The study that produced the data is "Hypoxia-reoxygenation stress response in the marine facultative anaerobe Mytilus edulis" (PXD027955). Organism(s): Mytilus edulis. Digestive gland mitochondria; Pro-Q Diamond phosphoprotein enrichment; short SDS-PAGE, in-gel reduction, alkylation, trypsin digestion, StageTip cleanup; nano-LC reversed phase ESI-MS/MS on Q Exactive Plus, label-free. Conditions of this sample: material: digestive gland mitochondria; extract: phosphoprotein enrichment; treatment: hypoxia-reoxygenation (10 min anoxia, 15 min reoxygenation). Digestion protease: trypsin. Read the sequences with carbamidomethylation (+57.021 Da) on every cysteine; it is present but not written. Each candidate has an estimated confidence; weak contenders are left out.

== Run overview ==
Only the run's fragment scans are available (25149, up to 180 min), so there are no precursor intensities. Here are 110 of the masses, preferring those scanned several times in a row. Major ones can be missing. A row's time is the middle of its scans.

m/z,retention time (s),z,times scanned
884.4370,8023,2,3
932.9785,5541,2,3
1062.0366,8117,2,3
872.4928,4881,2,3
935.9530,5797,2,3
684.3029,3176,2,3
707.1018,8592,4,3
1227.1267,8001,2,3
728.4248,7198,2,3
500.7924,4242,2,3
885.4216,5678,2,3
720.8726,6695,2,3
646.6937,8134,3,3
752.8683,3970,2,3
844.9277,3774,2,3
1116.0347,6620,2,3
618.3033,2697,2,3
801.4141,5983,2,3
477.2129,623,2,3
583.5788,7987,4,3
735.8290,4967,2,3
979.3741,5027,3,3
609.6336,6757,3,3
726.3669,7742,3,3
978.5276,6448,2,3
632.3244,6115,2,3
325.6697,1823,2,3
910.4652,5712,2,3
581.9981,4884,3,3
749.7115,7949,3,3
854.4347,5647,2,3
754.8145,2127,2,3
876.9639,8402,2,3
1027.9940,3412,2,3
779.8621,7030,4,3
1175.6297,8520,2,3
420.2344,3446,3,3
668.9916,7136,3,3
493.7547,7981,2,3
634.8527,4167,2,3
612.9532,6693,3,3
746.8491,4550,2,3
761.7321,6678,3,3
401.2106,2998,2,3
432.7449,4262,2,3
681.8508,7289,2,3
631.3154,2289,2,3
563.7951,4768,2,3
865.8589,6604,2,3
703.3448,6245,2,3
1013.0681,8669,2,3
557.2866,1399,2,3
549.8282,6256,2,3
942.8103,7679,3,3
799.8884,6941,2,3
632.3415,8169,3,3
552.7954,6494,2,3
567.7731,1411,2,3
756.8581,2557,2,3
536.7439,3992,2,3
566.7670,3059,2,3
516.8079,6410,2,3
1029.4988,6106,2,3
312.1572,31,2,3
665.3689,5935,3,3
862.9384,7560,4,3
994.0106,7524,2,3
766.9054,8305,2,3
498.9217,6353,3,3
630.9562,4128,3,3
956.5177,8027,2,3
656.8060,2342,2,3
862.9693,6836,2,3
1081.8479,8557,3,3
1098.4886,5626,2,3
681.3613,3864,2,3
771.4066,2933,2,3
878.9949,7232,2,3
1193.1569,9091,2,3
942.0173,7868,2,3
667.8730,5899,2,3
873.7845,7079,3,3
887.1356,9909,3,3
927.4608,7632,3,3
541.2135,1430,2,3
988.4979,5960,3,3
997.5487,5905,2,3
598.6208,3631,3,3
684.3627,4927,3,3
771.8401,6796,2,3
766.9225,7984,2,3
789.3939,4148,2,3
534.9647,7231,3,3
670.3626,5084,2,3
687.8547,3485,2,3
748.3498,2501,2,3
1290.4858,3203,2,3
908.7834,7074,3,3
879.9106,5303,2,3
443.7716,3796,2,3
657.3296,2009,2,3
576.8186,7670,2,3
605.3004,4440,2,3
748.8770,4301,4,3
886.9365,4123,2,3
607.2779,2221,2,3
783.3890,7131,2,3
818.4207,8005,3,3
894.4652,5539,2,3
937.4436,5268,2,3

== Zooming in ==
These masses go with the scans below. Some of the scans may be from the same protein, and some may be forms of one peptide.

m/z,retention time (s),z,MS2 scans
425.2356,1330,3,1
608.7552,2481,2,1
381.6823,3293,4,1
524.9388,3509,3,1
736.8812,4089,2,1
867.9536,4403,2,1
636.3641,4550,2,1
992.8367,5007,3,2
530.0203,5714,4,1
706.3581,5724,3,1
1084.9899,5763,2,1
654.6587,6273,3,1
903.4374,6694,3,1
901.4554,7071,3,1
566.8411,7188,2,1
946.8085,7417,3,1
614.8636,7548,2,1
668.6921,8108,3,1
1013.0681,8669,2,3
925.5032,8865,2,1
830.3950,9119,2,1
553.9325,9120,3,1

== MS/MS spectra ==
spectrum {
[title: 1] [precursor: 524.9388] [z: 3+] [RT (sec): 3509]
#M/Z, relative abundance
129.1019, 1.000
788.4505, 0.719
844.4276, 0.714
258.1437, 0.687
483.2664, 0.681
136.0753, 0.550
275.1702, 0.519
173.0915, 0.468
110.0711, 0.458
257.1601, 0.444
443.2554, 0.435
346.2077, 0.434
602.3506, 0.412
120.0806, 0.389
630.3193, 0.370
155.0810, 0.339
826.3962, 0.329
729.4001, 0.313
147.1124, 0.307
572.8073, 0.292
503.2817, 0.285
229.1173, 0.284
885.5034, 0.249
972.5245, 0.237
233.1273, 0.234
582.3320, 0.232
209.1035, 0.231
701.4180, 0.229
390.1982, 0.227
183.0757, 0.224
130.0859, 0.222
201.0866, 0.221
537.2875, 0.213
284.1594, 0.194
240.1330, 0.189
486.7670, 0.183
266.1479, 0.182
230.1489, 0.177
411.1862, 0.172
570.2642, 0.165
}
Suggested sequence: EALDATKDFVHAQK, 99%
Interpreted peaks:
y1-H2O 129.1019
y7 844.4276
y2-NH3 258.1437
y4 483.2664
y2 275.1702
a2 173.0915
H immonium 110.0711
y2-H2O 257.1601
y3 346.2077
F immonium 120.0806
y11^2 630.3193
b8-H2O 826.3962
y6 729.4001
y1 147.1124
y10^2 572.8073
int(LD) 229.1173
y8 972.5245
y5 582.3320
int(HA) 209.1035
b2-H2O 183.0757
y1-NH3 130.0859
b2 201.0866
y9^2 537.2875
y8^2 486.7670
int(TK) 230.1489
b4-H2O 411.1862
Looks chimeric with: YPSVVIDQK/2 at m/z 524.79, with y3 390.1982, y4 503.2817, y5 602.3506, y6 701.4180, y7 788.4505, y8 885.5034

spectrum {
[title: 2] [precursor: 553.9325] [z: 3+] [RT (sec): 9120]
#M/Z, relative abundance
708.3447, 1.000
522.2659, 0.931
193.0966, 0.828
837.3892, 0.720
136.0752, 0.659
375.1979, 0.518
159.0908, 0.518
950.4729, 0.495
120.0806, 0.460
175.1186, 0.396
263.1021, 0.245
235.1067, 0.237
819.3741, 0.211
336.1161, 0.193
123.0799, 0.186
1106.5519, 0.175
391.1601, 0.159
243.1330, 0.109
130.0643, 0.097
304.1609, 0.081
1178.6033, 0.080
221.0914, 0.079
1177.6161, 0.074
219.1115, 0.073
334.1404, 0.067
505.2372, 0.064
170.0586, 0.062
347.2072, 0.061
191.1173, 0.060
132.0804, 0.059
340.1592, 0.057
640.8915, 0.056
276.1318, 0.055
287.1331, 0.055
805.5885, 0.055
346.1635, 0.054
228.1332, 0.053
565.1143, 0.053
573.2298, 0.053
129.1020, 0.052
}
Suggested sequence: GYDFAGVLEWFAER, 99%
Interpreted peaks:
y5 708.3447
y4 522.2659
a2 193.0966
y6 837.3892
Y immonium 136.0752
y3 375.1979
W immonium 159.0908
y7 950.4729
F immonium 120.0806
y1 175.1186
int(DF) 263.1021
int(DF-CO) 235.1067
y6-H2O 819.3741
b3 336.1161
y9 1106.5519
int(DFAG) 391.1601
int(LE) 243.1330
y2 304.1609
b2 221.0914
int(FA) 219.1115
int(DFA) 334.1404
y4-NH3 505.2372
int(FA-CO) 191.1173
int(FAG) 276.1318
y2-NH3 287.1331
y5-NH3^2 346.1635
int(AGV) 228.1332

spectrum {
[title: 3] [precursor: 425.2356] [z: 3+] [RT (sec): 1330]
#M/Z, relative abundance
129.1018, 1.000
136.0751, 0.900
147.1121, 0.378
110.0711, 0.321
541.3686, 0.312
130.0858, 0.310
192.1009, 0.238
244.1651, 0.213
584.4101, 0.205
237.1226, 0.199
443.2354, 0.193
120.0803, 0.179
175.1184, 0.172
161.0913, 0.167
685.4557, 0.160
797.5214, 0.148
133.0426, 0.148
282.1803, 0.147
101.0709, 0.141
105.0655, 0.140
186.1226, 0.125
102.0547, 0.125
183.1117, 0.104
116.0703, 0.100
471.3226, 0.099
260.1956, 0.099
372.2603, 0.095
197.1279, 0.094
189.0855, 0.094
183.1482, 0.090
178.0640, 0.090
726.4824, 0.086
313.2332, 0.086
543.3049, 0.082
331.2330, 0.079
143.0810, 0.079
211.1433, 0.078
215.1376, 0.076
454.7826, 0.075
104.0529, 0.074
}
Suggested sequence: TSCQAGKPLALK, 99%
Interpreted peaks:
y1-H2O 129.1018
y1 147.1121
y5 541.3686
y1-NH3 130.0858
a2 161.0913
y8 797.5214
C(cam) immonium 133.0426
int(PLA) 282.1803
Q immonium 101.0709
y2 260.1956
b2 189.0855
y7 726.4824
y10^2 543.3049
y3 331.2330
y9-NH3^2 454.7826

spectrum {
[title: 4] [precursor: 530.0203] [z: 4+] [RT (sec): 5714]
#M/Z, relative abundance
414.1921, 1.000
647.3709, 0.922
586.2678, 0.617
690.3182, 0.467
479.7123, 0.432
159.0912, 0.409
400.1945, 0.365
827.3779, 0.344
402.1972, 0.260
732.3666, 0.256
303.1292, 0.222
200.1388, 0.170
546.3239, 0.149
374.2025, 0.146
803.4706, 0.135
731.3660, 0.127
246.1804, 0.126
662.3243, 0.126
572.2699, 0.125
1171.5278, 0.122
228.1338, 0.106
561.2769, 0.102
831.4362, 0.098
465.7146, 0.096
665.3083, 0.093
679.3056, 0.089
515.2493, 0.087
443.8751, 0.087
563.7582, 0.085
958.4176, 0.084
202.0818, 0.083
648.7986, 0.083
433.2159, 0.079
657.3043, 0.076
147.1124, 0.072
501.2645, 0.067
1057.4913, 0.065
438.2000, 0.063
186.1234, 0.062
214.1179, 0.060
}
Suggested sequence: RFEQEHMVNWITSNVVK, 99%
Interpreted peaks:
b6^2 414.1921
y6 647.3709
b9^2 586.2678
b5 690.3182
b7^2 479.7123
W immonium 159.0912
int(VNW) 400.1945
b6 827.3779
int(TSNV) 402.1972
int(TSN) 303.1292
y5 546.3239
y2 246.1804
a5 662.3243
b9 1171.5278
b4 561.2769
b10^2 679.3056
b7 958.4176
int(SN) 202.0818
b3 433.2159
y1 147.1124
b8 1057.4913
int(VN-CO) 186.1234
int(VN) 214.1179

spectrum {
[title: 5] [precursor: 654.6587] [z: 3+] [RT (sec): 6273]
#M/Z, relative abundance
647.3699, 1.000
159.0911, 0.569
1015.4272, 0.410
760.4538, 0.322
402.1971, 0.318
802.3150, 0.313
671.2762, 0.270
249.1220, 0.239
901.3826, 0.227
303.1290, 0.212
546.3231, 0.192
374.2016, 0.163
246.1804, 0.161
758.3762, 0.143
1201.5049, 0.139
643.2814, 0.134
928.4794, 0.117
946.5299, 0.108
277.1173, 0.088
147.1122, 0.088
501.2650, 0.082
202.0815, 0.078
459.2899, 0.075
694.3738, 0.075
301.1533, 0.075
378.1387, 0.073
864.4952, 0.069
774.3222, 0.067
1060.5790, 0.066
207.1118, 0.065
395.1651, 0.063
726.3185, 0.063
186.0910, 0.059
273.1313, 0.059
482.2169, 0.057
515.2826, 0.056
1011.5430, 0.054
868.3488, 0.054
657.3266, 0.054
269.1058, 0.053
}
Suggested sequence: FEQEHMVNWITSNVVK at M+1, 99%
Interpreted peaks:
y6 647.3699
W immonium 159.0911
b8 1015.4272
y7 760.4538
int(TSNV) 402.1971
b6 802.3150
b5 671.2762
a2 249.1220
b7 901.3826
int(TSN) 303.1290
y5 546.3231
y2 246.1804
b9 1201.5049
a5 643.2814
y8 946.5299
b2 277.1173
y1 147.1122
int(SN) 202.0815
y4 459.2899
a6 774.3222
y9 1060.5790
int(QEH) 395.1651
int(HMVN) 482.2169
int(HM) 269.1058

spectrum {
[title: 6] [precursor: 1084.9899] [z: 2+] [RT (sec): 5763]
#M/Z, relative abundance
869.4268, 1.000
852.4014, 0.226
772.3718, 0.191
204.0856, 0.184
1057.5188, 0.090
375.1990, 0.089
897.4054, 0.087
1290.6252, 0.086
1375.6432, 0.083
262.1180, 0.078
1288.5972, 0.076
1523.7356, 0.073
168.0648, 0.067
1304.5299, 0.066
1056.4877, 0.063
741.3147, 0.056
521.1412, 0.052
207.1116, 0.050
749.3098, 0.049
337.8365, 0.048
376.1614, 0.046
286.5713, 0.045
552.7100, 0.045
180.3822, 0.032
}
Suggested sequence: FNNPSSFSGFTNPPNWNNK, 90%
Interpreted peaks:
y7 869.4268
y7-NH3 852.4014
y6 772.3718
y3 375.1990
y16^2 897.4054
y12 1375.6432
b2 262.1180
y11 1288.5972
b3 376.1614

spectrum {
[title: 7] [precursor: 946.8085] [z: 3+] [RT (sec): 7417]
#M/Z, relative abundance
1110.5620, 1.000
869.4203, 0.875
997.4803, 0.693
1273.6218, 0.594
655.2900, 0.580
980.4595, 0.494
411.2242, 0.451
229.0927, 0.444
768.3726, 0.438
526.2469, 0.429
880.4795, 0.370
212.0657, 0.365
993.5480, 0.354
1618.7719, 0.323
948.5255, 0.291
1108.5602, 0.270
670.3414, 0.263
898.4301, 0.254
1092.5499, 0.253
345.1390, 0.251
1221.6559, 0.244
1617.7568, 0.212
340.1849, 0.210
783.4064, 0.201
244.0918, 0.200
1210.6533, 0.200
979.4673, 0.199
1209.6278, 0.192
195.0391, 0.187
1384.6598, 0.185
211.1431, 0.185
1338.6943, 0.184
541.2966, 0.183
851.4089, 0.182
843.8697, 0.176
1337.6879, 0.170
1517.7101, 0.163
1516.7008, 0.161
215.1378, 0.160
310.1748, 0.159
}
Suggested sequence: NNPIEKDSPLLTDQYLQTIEDTYK, 99%
Interpreted peaks:
y9 1110.5620
y7 869.4203
y8 997.4803
y10 1273.6218
y5 655.2900
y8-NH3 980.4595
y3 411.2242
b2 229.0927
y6 768.3726
y4 526.2469
b2-NH3 212.0657
y13+i 1618.7719
b10 1108.5602
int(PIEKDS) 670.3414
b8 898.4301
b19^2 1092.5499
int(TDQ) 345.1390
b11 1221.6559
y13 1617.7568
int(PIE) 340.1849
int(DQ) 244.0918
y8-H2O 979.4673
y11-NH3 1384.6598
int(PI) 211.1431
y7-H2O 851.4089
y12+i 1517.7101
y12 1516.7008
int(LT) 215.1378
y2 310.1748

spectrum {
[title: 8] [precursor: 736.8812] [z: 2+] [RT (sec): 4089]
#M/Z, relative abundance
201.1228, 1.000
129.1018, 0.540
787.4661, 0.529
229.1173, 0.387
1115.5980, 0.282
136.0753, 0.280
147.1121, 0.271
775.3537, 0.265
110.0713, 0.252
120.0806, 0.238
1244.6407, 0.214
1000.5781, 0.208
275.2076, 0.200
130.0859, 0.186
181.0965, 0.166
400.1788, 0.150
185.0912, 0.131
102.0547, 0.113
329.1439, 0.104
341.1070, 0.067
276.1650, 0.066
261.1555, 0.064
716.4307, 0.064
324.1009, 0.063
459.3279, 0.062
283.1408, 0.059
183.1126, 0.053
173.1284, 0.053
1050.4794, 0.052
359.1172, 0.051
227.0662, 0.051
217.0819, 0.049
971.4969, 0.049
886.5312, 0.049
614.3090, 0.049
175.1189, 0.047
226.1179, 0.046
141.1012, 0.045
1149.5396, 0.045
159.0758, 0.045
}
Suggested sequence: DLEDNVAEQAIKK, 99%
Interpreted peaks:
a2 201.1228
y1-H2O 129.1018
y7 787.4661
b2 229.1173
y10 1115.5980
y1 147.1121
y11 1244.6407
y9 1000.5781
y2 275.2076
y1-NH3 130.0859
int(DNVA) 400.1788
E immonium 102.0547
int(DNV) 329.1439
int(EDN-H2O) 341.1070
y6 716.4307
y4 459.3279
int(EDN) 359.1172
y8 886.5312
y11-NH3^2 614.3090

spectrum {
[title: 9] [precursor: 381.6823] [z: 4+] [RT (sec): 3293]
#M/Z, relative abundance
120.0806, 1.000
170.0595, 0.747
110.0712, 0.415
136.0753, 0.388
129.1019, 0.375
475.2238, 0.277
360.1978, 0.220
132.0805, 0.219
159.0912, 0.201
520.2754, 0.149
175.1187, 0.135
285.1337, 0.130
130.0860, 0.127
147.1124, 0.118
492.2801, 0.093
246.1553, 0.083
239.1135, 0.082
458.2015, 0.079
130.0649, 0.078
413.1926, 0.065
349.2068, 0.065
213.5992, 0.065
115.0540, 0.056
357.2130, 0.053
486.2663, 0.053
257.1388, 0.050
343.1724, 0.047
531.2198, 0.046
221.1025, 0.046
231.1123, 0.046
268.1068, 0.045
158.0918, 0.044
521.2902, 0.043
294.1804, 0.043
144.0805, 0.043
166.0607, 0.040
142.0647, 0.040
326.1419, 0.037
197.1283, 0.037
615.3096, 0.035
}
Suggested sequence: WFHQFYEHTTK, 90%
Interpreted peaks:
F immonium 120.0806
H immonium 110.0712
Y immonium 136.0753
y1-H2O 129.1019
W immonium 159.0912
int(FH) 285.1337
y1-NH3 130.0860
y1 147.1124
int(HT) 239.1135
int(FHQ) 413.1926
y3 349.2068
y4 486.2663
int(FH-CO) 257.1388
int(YEHT) 531.2198
int(HT-H2O) 221.1025
y5 615.3096
Looks chimeric with: KLDYFDNAR/3 at m/z 381.19, with y1 175.1187, y2 246.1553, b3 357.2130, y3 360.1978, y4 475.2238, b4 520.2754

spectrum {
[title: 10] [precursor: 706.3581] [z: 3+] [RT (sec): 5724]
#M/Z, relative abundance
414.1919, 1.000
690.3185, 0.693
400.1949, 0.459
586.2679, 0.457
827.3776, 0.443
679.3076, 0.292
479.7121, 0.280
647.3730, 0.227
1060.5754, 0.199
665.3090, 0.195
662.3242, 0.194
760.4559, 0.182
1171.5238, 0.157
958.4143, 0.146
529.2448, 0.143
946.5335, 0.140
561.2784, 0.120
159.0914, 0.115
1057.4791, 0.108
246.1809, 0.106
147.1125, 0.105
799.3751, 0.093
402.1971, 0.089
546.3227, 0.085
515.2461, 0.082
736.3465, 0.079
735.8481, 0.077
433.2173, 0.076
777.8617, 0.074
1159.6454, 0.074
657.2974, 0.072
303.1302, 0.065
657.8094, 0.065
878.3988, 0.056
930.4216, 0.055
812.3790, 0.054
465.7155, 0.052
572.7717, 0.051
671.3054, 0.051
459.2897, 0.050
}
The same neutral mass as scan 4, at another charge and at about the same time. Shared peaks include scan 4's b8, b9, b9^2, b10^2, y1, y2, y5 and y6.
Suggested sequence: RFEQEHMVNWITSNVVK, 99%
Interpreted peaks:
b6^2 414.1919
b5 690.3185
int(VNW) 400.1949
b9^2 586.2679
b6 827.3776
b10^2 679.3076
b7^2 479.7121
y6 647.3730
y9 1060.5754
a5 662.3242
y7 760.4559
b9 1171.5238
b7 958.4143
b8^2 529.2448
y8 946.5335
b4 561.2784
W immonium 159.0914
b8 1057.4791
y2 246.1809
y1 147.1125
int(TSNV) 402.1971
y5 546.3227
b11^2+i 736.3465
b11^2 735.8481
b3 433.2173
b12-NH3^2 777.8617
y10 1159.6454
int(TSN) 303.1302
b14-NH3^2 878.3988
a7 930.4216
y4 459.2897

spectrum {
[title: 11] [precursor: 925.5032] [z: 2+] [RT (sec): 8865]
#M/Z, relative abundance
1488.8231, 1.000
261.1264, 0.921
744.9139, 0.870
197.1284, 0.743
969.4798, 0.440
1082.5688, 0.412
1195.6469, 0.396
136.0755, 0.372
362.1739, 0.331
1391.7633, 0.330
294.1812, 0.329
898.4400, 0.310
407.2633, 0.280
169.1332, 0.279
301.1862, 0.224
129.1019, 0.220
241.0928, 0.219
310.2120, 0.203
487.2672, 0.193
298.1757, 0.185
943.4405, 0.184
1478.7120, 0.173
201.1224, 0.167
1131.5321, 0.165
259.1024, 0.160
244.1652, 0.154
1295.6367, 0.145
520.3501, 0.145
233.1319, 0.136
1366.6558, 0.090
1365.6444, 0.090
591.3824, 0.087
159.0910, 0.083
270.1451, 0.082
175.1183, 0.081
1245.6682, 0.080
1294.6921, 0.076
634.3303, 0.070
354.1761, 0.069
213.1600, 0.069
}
Suggested sequence: M(+15.99)LTPPVLLATYFWGPK, 99%
Interpreted peaks:
y13 1488.8231
b2 261.1264
y13^2 744.9139
b2-CH4SO 197.1284
y8 969.4798
y9 1082.5688
y10 1195.6469
Y immonium 136.0755
b3 362.1739
y12 1391.7633
int(PPV) 294.1812
y7 898.4400
int(PPVL) 407.2633
y3 301.1862
y1-H2O 129.1019
int(PVL) 310.2120
y4 487.2672
b3-CH4SO 298.1757
y2 244.1652
int(PPVLL) 520.3501
a2 233.1319
int(PPVLLA) 591.3824
W immonium 159.0910
y5 634.3303
int(VL) 213.1600

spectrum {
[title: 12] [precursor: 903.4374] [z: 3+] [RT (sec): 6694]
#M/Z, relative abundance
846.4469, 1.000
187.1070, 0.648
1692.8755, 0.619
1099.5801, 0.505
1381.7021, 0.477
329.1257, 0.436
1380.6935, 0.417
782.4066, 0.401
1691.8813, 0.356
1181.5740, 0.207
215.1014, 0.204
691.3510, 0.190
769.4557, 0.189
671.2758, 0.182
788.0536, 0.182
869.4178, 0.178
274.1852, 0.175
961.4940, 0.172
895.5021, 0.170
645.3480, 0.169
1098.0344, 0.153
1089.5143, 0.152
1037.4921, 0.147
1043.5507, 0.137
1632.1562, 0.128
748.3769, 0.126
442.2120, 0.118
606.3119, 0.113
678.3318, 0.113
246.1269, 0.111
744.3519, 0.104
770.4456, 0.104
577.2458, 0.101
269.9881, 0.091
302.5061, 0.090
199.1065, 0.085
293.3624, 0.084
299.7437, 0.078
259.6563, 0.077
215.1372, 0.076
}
Suggested sequence: DVMPACLNDPTLGSHGFIHLEEVR at M+1, 90%
Interpreted peaks:
y15^2 846.4469
a2 187.1070
y15+i 1692.8755
y9 1099.5801
y12+i 1381.7021
int(PAC) 329.1257
y12 1380.6935
y6 782.4066
y15 1691.8813
y21^2 1181.5740
b2 215.1014
int(PACLND) 671.2758
y21^3 788.0536
y2 274.1852
y7 895.5021
y5 645.3480
int(PACL) 442.2120
int(PT) 199.1065
int(TL) 215.1372

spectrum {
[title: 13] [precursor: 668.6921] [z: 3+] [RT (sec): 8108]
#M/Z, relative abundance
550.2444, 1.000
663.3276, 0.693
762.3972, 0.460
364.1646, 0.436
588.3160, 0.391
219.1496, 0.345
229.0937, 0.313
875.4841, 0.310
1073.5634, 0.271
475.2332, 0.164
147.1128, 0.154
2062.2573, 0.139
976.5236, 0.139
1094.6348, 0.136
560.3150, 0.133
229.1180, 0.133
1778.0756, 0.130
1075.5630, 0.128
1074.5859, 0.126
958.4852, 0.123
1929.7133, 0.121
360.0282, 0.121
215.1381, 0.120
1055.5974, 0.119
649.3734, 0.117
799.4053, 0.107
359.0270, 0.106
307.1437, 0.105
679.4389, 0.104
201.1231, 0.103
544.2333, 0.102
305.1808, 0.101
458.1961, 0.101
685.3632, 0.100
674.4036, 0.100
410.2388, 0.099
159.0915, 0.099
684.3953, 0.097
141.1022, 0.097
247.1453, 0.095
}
Suggested sequence: FVNNIIETPTLVIWGCK, 99%
Interpreted peaks:
y4 550.2444
y5 663.3276
y6 762.3972
y3 364.1646
b5 588.3160
a2 219.1496
int(NN) 229.0937
y7 875.4841
b4 475.2332
y1 147.1128
y8 976.5236
int(TL) 215.1381
y2 307.1437
b4-NH3 458.1961
W immonium 159.0915
b2 247.1453

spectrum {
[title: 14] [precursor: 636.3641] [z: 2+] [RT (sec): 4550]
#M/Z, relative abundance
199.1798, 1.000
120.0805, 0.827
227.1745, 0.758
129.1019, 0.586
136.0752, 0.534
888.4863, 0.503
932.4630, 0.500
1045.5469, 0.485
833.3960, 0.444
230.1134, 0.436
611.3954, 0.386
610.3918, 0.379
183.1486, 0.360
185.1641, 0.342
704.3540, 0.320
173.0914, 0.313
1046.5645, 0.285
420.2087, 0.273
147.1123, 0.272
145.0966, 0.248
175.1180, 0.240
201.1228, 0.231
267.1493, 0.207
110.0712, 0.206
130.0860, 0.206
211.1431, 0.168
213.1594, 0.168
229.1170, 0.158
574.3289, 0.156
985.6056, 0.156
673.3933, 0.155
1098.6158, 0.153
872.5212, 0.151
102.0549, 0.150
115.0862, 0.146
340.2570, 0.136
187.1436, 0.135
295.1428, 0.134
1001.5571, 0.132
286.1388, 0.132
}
Suggested sequence: IIIVEGNIGTDK, 99%
Interpreted peaks:
a2 199.1798
b2 227.1745
y1-H2O 129.1019
y9 932.4630
y10 1045.5469
y8 833.3960
y7 704.3540
y4 420.2087
y1 147.1123
y1-NH3 130.0860
E immonium 102.0549
b3 340.2570
int(VEG) 286.1388

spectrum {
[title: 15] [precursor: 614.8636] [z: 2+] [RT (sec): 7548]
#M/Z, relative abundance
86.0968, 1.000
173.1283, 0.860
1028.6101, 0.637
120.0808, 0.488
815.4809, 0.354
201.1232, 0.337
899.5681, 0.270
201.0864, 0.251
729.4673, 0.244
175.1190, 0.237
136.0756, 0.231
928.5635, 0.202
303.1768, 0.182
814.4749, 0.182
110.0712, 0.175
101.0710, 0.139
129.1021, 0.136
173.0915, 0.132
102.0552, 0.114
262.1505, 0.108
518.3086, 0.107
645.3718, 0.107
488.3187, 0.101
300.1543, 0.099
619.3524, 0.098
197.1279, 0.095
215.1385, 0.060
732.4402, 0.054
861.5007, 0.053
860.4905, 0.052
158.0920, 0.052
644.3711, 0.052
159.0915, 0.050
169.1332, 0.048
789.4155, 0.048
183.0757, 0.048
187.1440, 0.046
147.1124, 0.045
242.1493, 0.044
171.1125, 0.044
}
Suggested sequence: TVEGLLQLISR, 99%
Interpreted peaks:
L/I immonium 86.0968
a2 173.1283
y9 1028.6101
b2 201.1232
y8 899.5681
y6 729.4673
y1 175.1190
Q immonium 101.0710
E immonium 102.0552
y2 262.1505
y4 488.3187
int(EGL) 300.1543
y1-NH3 158.0920
int(LQ) 242.1493
int(GL) 171.1125

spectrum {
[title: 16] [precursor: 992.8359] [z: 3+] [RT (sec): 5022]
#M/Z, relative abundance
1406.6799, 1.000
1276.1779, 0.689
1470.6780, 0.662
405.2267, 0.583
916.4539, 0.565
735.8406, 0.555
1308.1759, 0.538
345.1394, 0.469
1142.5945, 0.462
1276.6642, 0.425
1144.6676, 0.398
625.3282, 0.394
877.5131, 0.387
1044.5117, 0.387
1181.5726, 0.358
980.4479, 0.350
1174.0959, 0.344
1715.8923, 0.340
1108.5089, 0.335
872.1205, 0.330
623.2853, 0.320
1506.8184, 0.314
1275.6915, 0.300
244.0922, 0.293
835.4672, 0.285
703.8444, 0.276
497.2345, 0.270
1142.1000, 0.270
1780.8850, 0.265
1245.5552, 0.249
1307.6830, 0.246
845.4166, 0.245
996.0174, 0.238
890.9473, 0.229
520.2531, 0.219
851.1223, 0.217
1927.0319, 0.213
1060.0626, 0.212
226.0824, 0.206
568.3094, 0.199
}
Suggested sequence: SSSTPAVGGDKPLPVLPQHQAM(+15.99)IEDMVR, 90%
Interpreted peaks:
y12-CH4SO 1406.6799
y12 1470.6780
y3 405.2267
y8-CH4SO 916.4539
y12^2 735.8406
y24^2+i 1308.1759
b4-H2O 345.1394
y21-CH4SO^2+i 1142.5945
b14-H2O 1276.6642
y9-CH4SO 1044.5117
y10-CH4SO 1181.5726
y8 980.4479
y21^2 1174.0959
y15-CH4SO 1715.8923
y9 1108.5089
y10^2 623.2853
b16 1506.8184
b3-H2O 244.0922
y12-CH4SO^2 703.8444
int(PAVGGD) 497.2345
y21-CH4SO^2 1142.1000
y10 1245.5552
y24^2 1307.6830
y7-CH4SO 845.4166
y4 520.2531

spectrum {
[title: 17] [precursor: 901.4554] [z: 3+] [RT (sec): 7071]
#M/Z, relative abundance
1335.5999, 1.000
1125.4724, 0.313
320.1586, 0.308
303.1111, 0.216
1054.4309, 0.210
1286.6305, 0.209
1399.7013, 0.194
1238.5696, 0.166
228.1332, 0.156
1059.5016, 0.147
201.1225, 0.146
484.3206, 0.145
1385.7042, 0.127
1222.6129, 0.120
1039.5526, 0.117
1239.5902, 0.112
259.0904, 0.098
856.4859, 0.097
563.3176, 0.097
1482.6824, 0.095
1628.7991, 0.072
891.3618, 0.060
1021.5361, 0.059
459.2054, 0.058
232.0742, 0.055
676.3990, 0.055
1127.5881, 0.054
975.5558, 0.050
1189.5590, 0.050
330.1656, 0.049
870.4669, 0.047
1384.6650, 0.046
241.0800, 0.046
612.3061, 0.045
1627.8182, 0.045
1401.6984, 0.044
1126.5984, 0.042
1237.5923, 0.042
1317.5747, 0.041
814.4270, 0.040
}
Suggested sequence: SLEEFNNQLNIICSPEHLGVM(+15.99)LK at M+1, 90%
Interpreted peaks:
y11 1286.6305
y12 1399.7013
b2 201.1225
y11-CH4SO 1222.6129
y9 1039.5526
y5 563.3176
y9-H2O 1021.5361
b4 459.2054
y6 676.3990
y9-CH4SO 975.5558
b10 1189.5590
b3 330.1656
y15^2 870.4669
y10 1126.5984

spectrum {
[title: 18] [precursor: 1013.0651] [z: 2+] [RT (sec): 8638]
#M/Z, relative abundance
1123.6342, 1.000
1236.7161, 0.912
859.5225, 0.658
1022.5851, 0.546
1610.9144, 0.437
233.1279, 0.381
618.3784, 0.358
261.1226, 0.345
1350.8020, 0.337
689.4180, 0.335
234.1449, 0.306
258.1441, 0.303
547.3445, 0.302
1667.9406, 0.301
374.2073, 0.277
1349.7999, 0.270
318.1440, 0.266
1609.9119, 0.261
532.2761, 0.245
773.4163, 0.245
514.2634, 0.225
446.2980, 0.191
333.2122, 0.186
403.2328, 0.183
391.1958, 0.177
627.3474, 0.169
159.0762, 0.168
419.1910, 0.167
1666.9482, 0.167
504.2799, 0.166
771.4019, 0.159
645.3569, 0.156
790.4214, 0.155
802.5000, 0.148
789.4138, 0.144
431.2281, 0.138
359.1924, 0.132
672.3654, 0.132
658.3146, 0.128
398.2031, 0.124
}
Suggested sequence: TGVTGPYLLTYGLAATLVSK, 99%
Interpreted peaks:
y11 1123.6342
y12 1236.7161
y9 859.5225
y10 1022.5851
y15+i 1610.9144
int(PY-CO) 233.1279
y6 618.3784
int(PY) 261.1226
y13+i 1350.8020
y7 689.4180
y2 234.1449
b3 258.1441
y5 547.3445
y16+i 1667.9406
int(PYL) 374.2073
y13 1349.7999
int(GPY) 318.1440
y15 1609.9119
y4 446.2980
y3 333.2122
b2 159.0762
int(TGPY) 419.1910
y16 1666.9482
b8-H2O 771.4019
y8 802.5000
b8 789.4138
int(GPYL) 431.2281
b4 359.1924
b7-H2O 658.3146
b5-H2O 398.2031

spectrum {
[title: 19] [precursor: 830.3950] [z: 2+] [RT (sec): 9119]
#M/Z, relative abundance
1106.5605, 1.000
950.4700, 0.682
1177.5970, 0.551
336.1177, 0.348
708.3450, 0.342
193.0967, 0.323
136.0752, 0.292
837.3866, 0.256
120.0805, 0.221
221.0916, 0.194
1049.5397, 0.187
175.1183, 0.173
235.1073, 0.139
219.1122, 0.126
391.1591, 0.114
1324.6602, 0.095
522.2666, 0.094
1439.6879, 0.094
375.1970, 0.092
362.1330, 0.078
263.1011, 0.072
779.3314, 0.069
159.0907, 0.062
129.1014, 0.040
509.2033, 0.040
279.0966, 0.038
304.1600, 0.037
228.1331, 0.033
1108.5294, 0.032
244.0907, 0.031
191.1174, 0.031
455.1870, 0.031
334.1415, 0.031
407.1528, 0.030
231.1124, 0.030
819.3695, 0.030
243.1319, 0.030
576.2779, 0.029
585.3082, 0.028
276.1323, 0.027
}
The same neutral mass as scan 2, at another charge and at about the same time. Shared peaks include scan 2's y1, y2, y3, y4, y5, y6, y7 and y9.
Suggested sequence: GYDFAGVLEWFAER, 99%
Interpreted peaks:
y9 1106.5605
y7 950.4700
y10 1177.5970
b3 336.1177
y5 708.3450
a2 193.0967
Y immonium 136.0752
y6 837.3866
F immonium 120.0805
b2 221.0916
y8 1049.5397
y1 175.1183
int(DF-CO) 235.1073
int(FA) 219.1122
int(DFAG) 391.1591
y11 1324.6602
y4 522.2666
y12 1439.6879
y3 375.1970
int(DF) 263.1011
W immonium 159.0907
int(YD) 279.0966
y2 304.1600
int(AGV) 228.1331
int(FA-CO) 191.1174
int(DFA) 334.1415
y6-H2O 819.3695
int(LE) 243.1319
int(LEWF) 576.2779
int(FAG) 276.1323

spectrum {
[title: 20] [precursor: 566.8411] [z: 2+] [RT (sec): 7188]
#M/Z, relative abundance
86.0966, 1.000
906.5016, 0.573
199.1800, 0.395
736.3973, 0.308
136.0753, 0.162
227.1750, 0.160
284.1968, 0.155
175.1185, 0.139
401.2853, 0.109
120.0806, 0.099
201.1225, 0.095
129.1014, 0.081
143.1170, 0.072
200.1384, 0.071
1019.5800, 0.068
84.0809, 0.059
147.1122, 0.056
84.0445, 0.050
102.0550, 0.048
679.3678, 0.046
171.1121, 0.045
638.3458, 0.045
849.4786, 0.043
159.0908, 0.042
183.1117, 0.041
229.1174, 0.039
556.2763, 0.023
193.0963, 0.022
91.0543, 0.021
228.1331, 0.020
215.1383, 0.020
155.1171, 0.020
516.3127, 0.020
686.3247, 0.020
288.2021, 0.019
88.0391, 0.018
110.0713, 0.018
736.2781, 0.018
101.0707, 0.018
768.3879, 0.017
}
Suggested sequence: LLGLGYDLLR, 99%
Interpreted peaks:
L/I immonium 86.0966
y8 906.5016
a2 199.1800
y6 736.3973
Y immonium 136.0753
b2 227.1750
b3 284.1968
y1 175.1185
y3 401.2853
int(DL-CO) 201.1225
int(LG-CO) 143.1170
y9 1019.5800
int(LG) 171.1121
y7 849.4786
int(DL) 229.1174
int(GLG) 228.1331
y4 516.3127
y2 288.2021
D immonium 88.0391

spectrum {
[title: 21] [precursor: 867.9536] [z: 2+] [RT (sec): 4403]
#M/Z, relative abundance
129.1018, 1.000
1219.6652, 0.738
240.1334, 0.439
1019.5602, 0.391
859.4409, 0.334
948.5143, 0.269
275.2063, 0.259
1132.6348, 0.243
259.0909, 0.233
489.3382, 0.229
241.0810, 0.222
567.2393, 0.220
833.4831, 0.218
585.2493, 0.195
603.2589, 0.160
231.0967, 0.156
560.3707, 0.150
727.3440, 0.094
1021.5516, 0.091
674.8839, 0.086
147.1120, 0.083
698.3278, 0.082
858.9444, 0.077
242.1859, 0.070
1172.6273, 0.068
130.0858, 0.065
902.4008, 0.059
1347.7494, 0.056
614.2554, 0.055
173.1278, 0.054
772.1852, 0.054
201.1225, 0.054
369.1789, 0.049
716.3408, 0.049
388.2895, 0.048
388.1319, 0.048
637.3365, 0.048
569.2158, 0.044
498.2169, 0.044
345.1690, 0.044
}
Suggested sequence: EEEKSIADCIATLKK, 99%
Interpreted peaks:
y1-H2O 129.1018
y11 1219.6652
y9 1019.5602
prec-NH3^2 859.4409
y8 948.5143
y2 275.2063
y10 1132.6348
b2 259.0909
y4 489.3382
b2-H2O 241.0810
y7 833.4831
b5-H2O 585.2493
b5 603.2589
a2 231.0967
y5 560.3707
y1 147.1120
b6-H2O 698.3278
prec-H2O^2 858.9444
int(LK) 242.1859
y1-NH3 130.0858
b8 902.4008
y12 1347.7494
int(SI-CO) 173.1278
int(SI) 201.1225
b6 716.3408
y3 388.2895
b3 388.1319
b4-H2O 498.2169

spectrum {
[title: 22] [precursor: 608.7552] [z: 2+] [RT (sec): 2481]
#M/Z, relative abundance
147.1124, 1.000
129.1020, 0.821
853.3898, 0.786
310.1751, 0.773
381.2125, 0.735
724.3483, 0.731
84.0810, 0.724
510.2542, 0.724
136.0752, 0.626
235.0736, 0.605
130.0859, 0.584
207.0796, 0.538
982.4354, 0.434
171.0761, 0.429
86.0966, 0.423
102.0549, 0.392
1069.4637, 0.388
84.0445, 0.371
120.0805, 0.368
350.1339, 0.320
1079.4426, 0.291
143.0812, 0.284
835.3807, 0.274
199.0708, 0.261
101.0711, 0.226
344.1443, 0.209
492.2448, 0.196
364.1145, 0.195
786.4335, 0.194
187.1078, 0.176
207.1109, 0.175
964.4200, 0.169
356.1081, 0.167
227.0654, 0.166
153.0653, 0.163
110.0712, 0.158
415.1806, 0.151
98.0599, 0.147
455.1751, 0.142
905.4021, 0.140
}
Suggested sequence: M(+15.99)SEEDVEAYK, 99%
Interpreted peaks:
y1 147.1124
y1-H2O 129.1020
y7 853.3898
y2 310.1751
y3 381.2125
y6 724.3483
K-NH3 immonium 84.0810
y4 510.2542
Y immonium 136.0752
b2 235.0736
y1-NH3 130.0859
a2 207.0796
y8 982.4354
b2-CH4SO 171.0761
E immonium 102.0549
y9 1069.4637
E-H2O immonium 84.0445
y7-H2O 835.3807
int(EDV) 344.1443
y4-H2O 492.2448
b3 364.1145
y8-H2O 964.4200
int(DVEA) 415.1806

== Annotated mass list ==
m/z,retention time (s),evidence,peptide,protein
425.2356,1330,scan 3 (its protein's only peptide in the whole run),TSCQAGKPLALK,RANGAP1 (A0A8S3SIB2) (rests on one peptide)
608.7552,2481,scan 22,M(+15.99)SEEDVEAYK,EPHX4 (A0A8S3ULQ1)
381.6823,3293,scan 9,WFHQFYEHTTK,NDUFA10 (A0A8S3PP27)
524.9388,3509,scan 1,EALDATKDFVHAQK,ATP synthase subunit b (A0A8S3S1F7)
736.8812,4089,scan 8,DLEDNVAEQAIKK,Outer dynein arm-docking complex subunit 4 (A0A8S3RVX5)
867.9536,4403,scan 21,EEEKSIADCIATLKK,ATP synthase subunit b (A0A8S3S1F7)
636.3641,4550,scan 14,IIIVEGNIGTDK,NDUFA10 (A0A8S3PP27)
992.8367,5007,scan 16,SSSTPAVGGDKPLPVLPQHQAM(+15.99)IEDMVR,ATP synthase subunit b (A0A8S3S1F7)
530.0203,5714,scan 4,RFEQEHMVNWITSNVVK,ATP synthase subunit b (A0A8S3S1F7)
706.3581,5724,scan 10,RFEQEHMVNWITSNVVK,ATP synthase subunit b (A0A8S3S1F7)
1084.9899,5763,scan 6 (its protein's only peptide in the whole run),FNNPSSFSGFTNPPNWNNK,"Cell cycle control protein 50A,CDC50 family protein chat-1,ALA-interacting subunit 3,Cell cycle control protein 50B,Cell cycle control protein 50C,ALA-interacting subunit 1 (A0A8S3VNC4) (rests on one peptide)"
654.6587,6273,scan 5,FEQEHMVNWITSNVVK at M+1,ATP synthase subunit b (A0A8S3S1F7)
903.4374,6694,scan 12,DVMPACLNDPTLGSHGFIHLEEVR at M+1,EPHX4 (A0A8S3ULQ1)
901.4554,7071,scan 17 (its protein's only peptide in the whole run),SLEEFNNQLNIICSPEHLGVM(+15.99)LK at M+1,UFL1 (A0A8S3TWX4) (rests on one peptide)
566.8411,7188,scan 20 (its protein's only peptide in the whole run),LLGLGYDLLR,MACPF domain-containing protein (A0A8S3QSB2) (rests on one peptide)
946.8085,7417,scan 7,NNPIEKDSPLLTDQYLQTIEDTYK,NDUFA10 (A0A8S3PP27)
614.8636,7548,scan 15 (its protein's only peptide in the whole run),TVEGLLQLISR,CUL4 (A0A8S3R579) (rests on one peptide)
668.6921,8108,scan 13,FVNNIIETPTLVIWGCK,a variant or close relative of EPHX4 (A0A8S3ULQ1)
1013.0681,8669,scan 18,TGVTGPYLLTYGLAATLVSK,ATP synthase subunit b (A0A8S3S1F7)
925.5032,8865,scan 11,M(+15.99)LTPPVLLATYFWGPK,ATP synthase subunit b (A0A8S3S1F7)
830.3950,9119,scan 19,GYDFAGVLEWFAER,EHD1 (A0A8S3VHX9)
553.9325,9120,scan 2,GYDFAGVLEWFAER,EHD1 (A0A8S3VHX9)

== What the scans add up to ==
- Scans 1, 4, 5, 10, 11, 16, 18 and 21: 7 peptides of ATP synthase subunit b (MEDL_26226, A0A8S3S1F7). These scans cover residues 30-57, 104-123, 137-152, 192-205, 243-259 and 265-279 of its 288 residues.
- Scans 7, 9 and 14: 3 peptides of NDUFA10 (MEDL_625, A0A8S3PP27). These scans cover residues 64-74, 82-93 and 249-272 of its 336 residues.
- Scans 12, 13 and 22: 3 peptides of EPHX4 (MEDL_55303, A0A8S3ULQ1) or of its close relatives.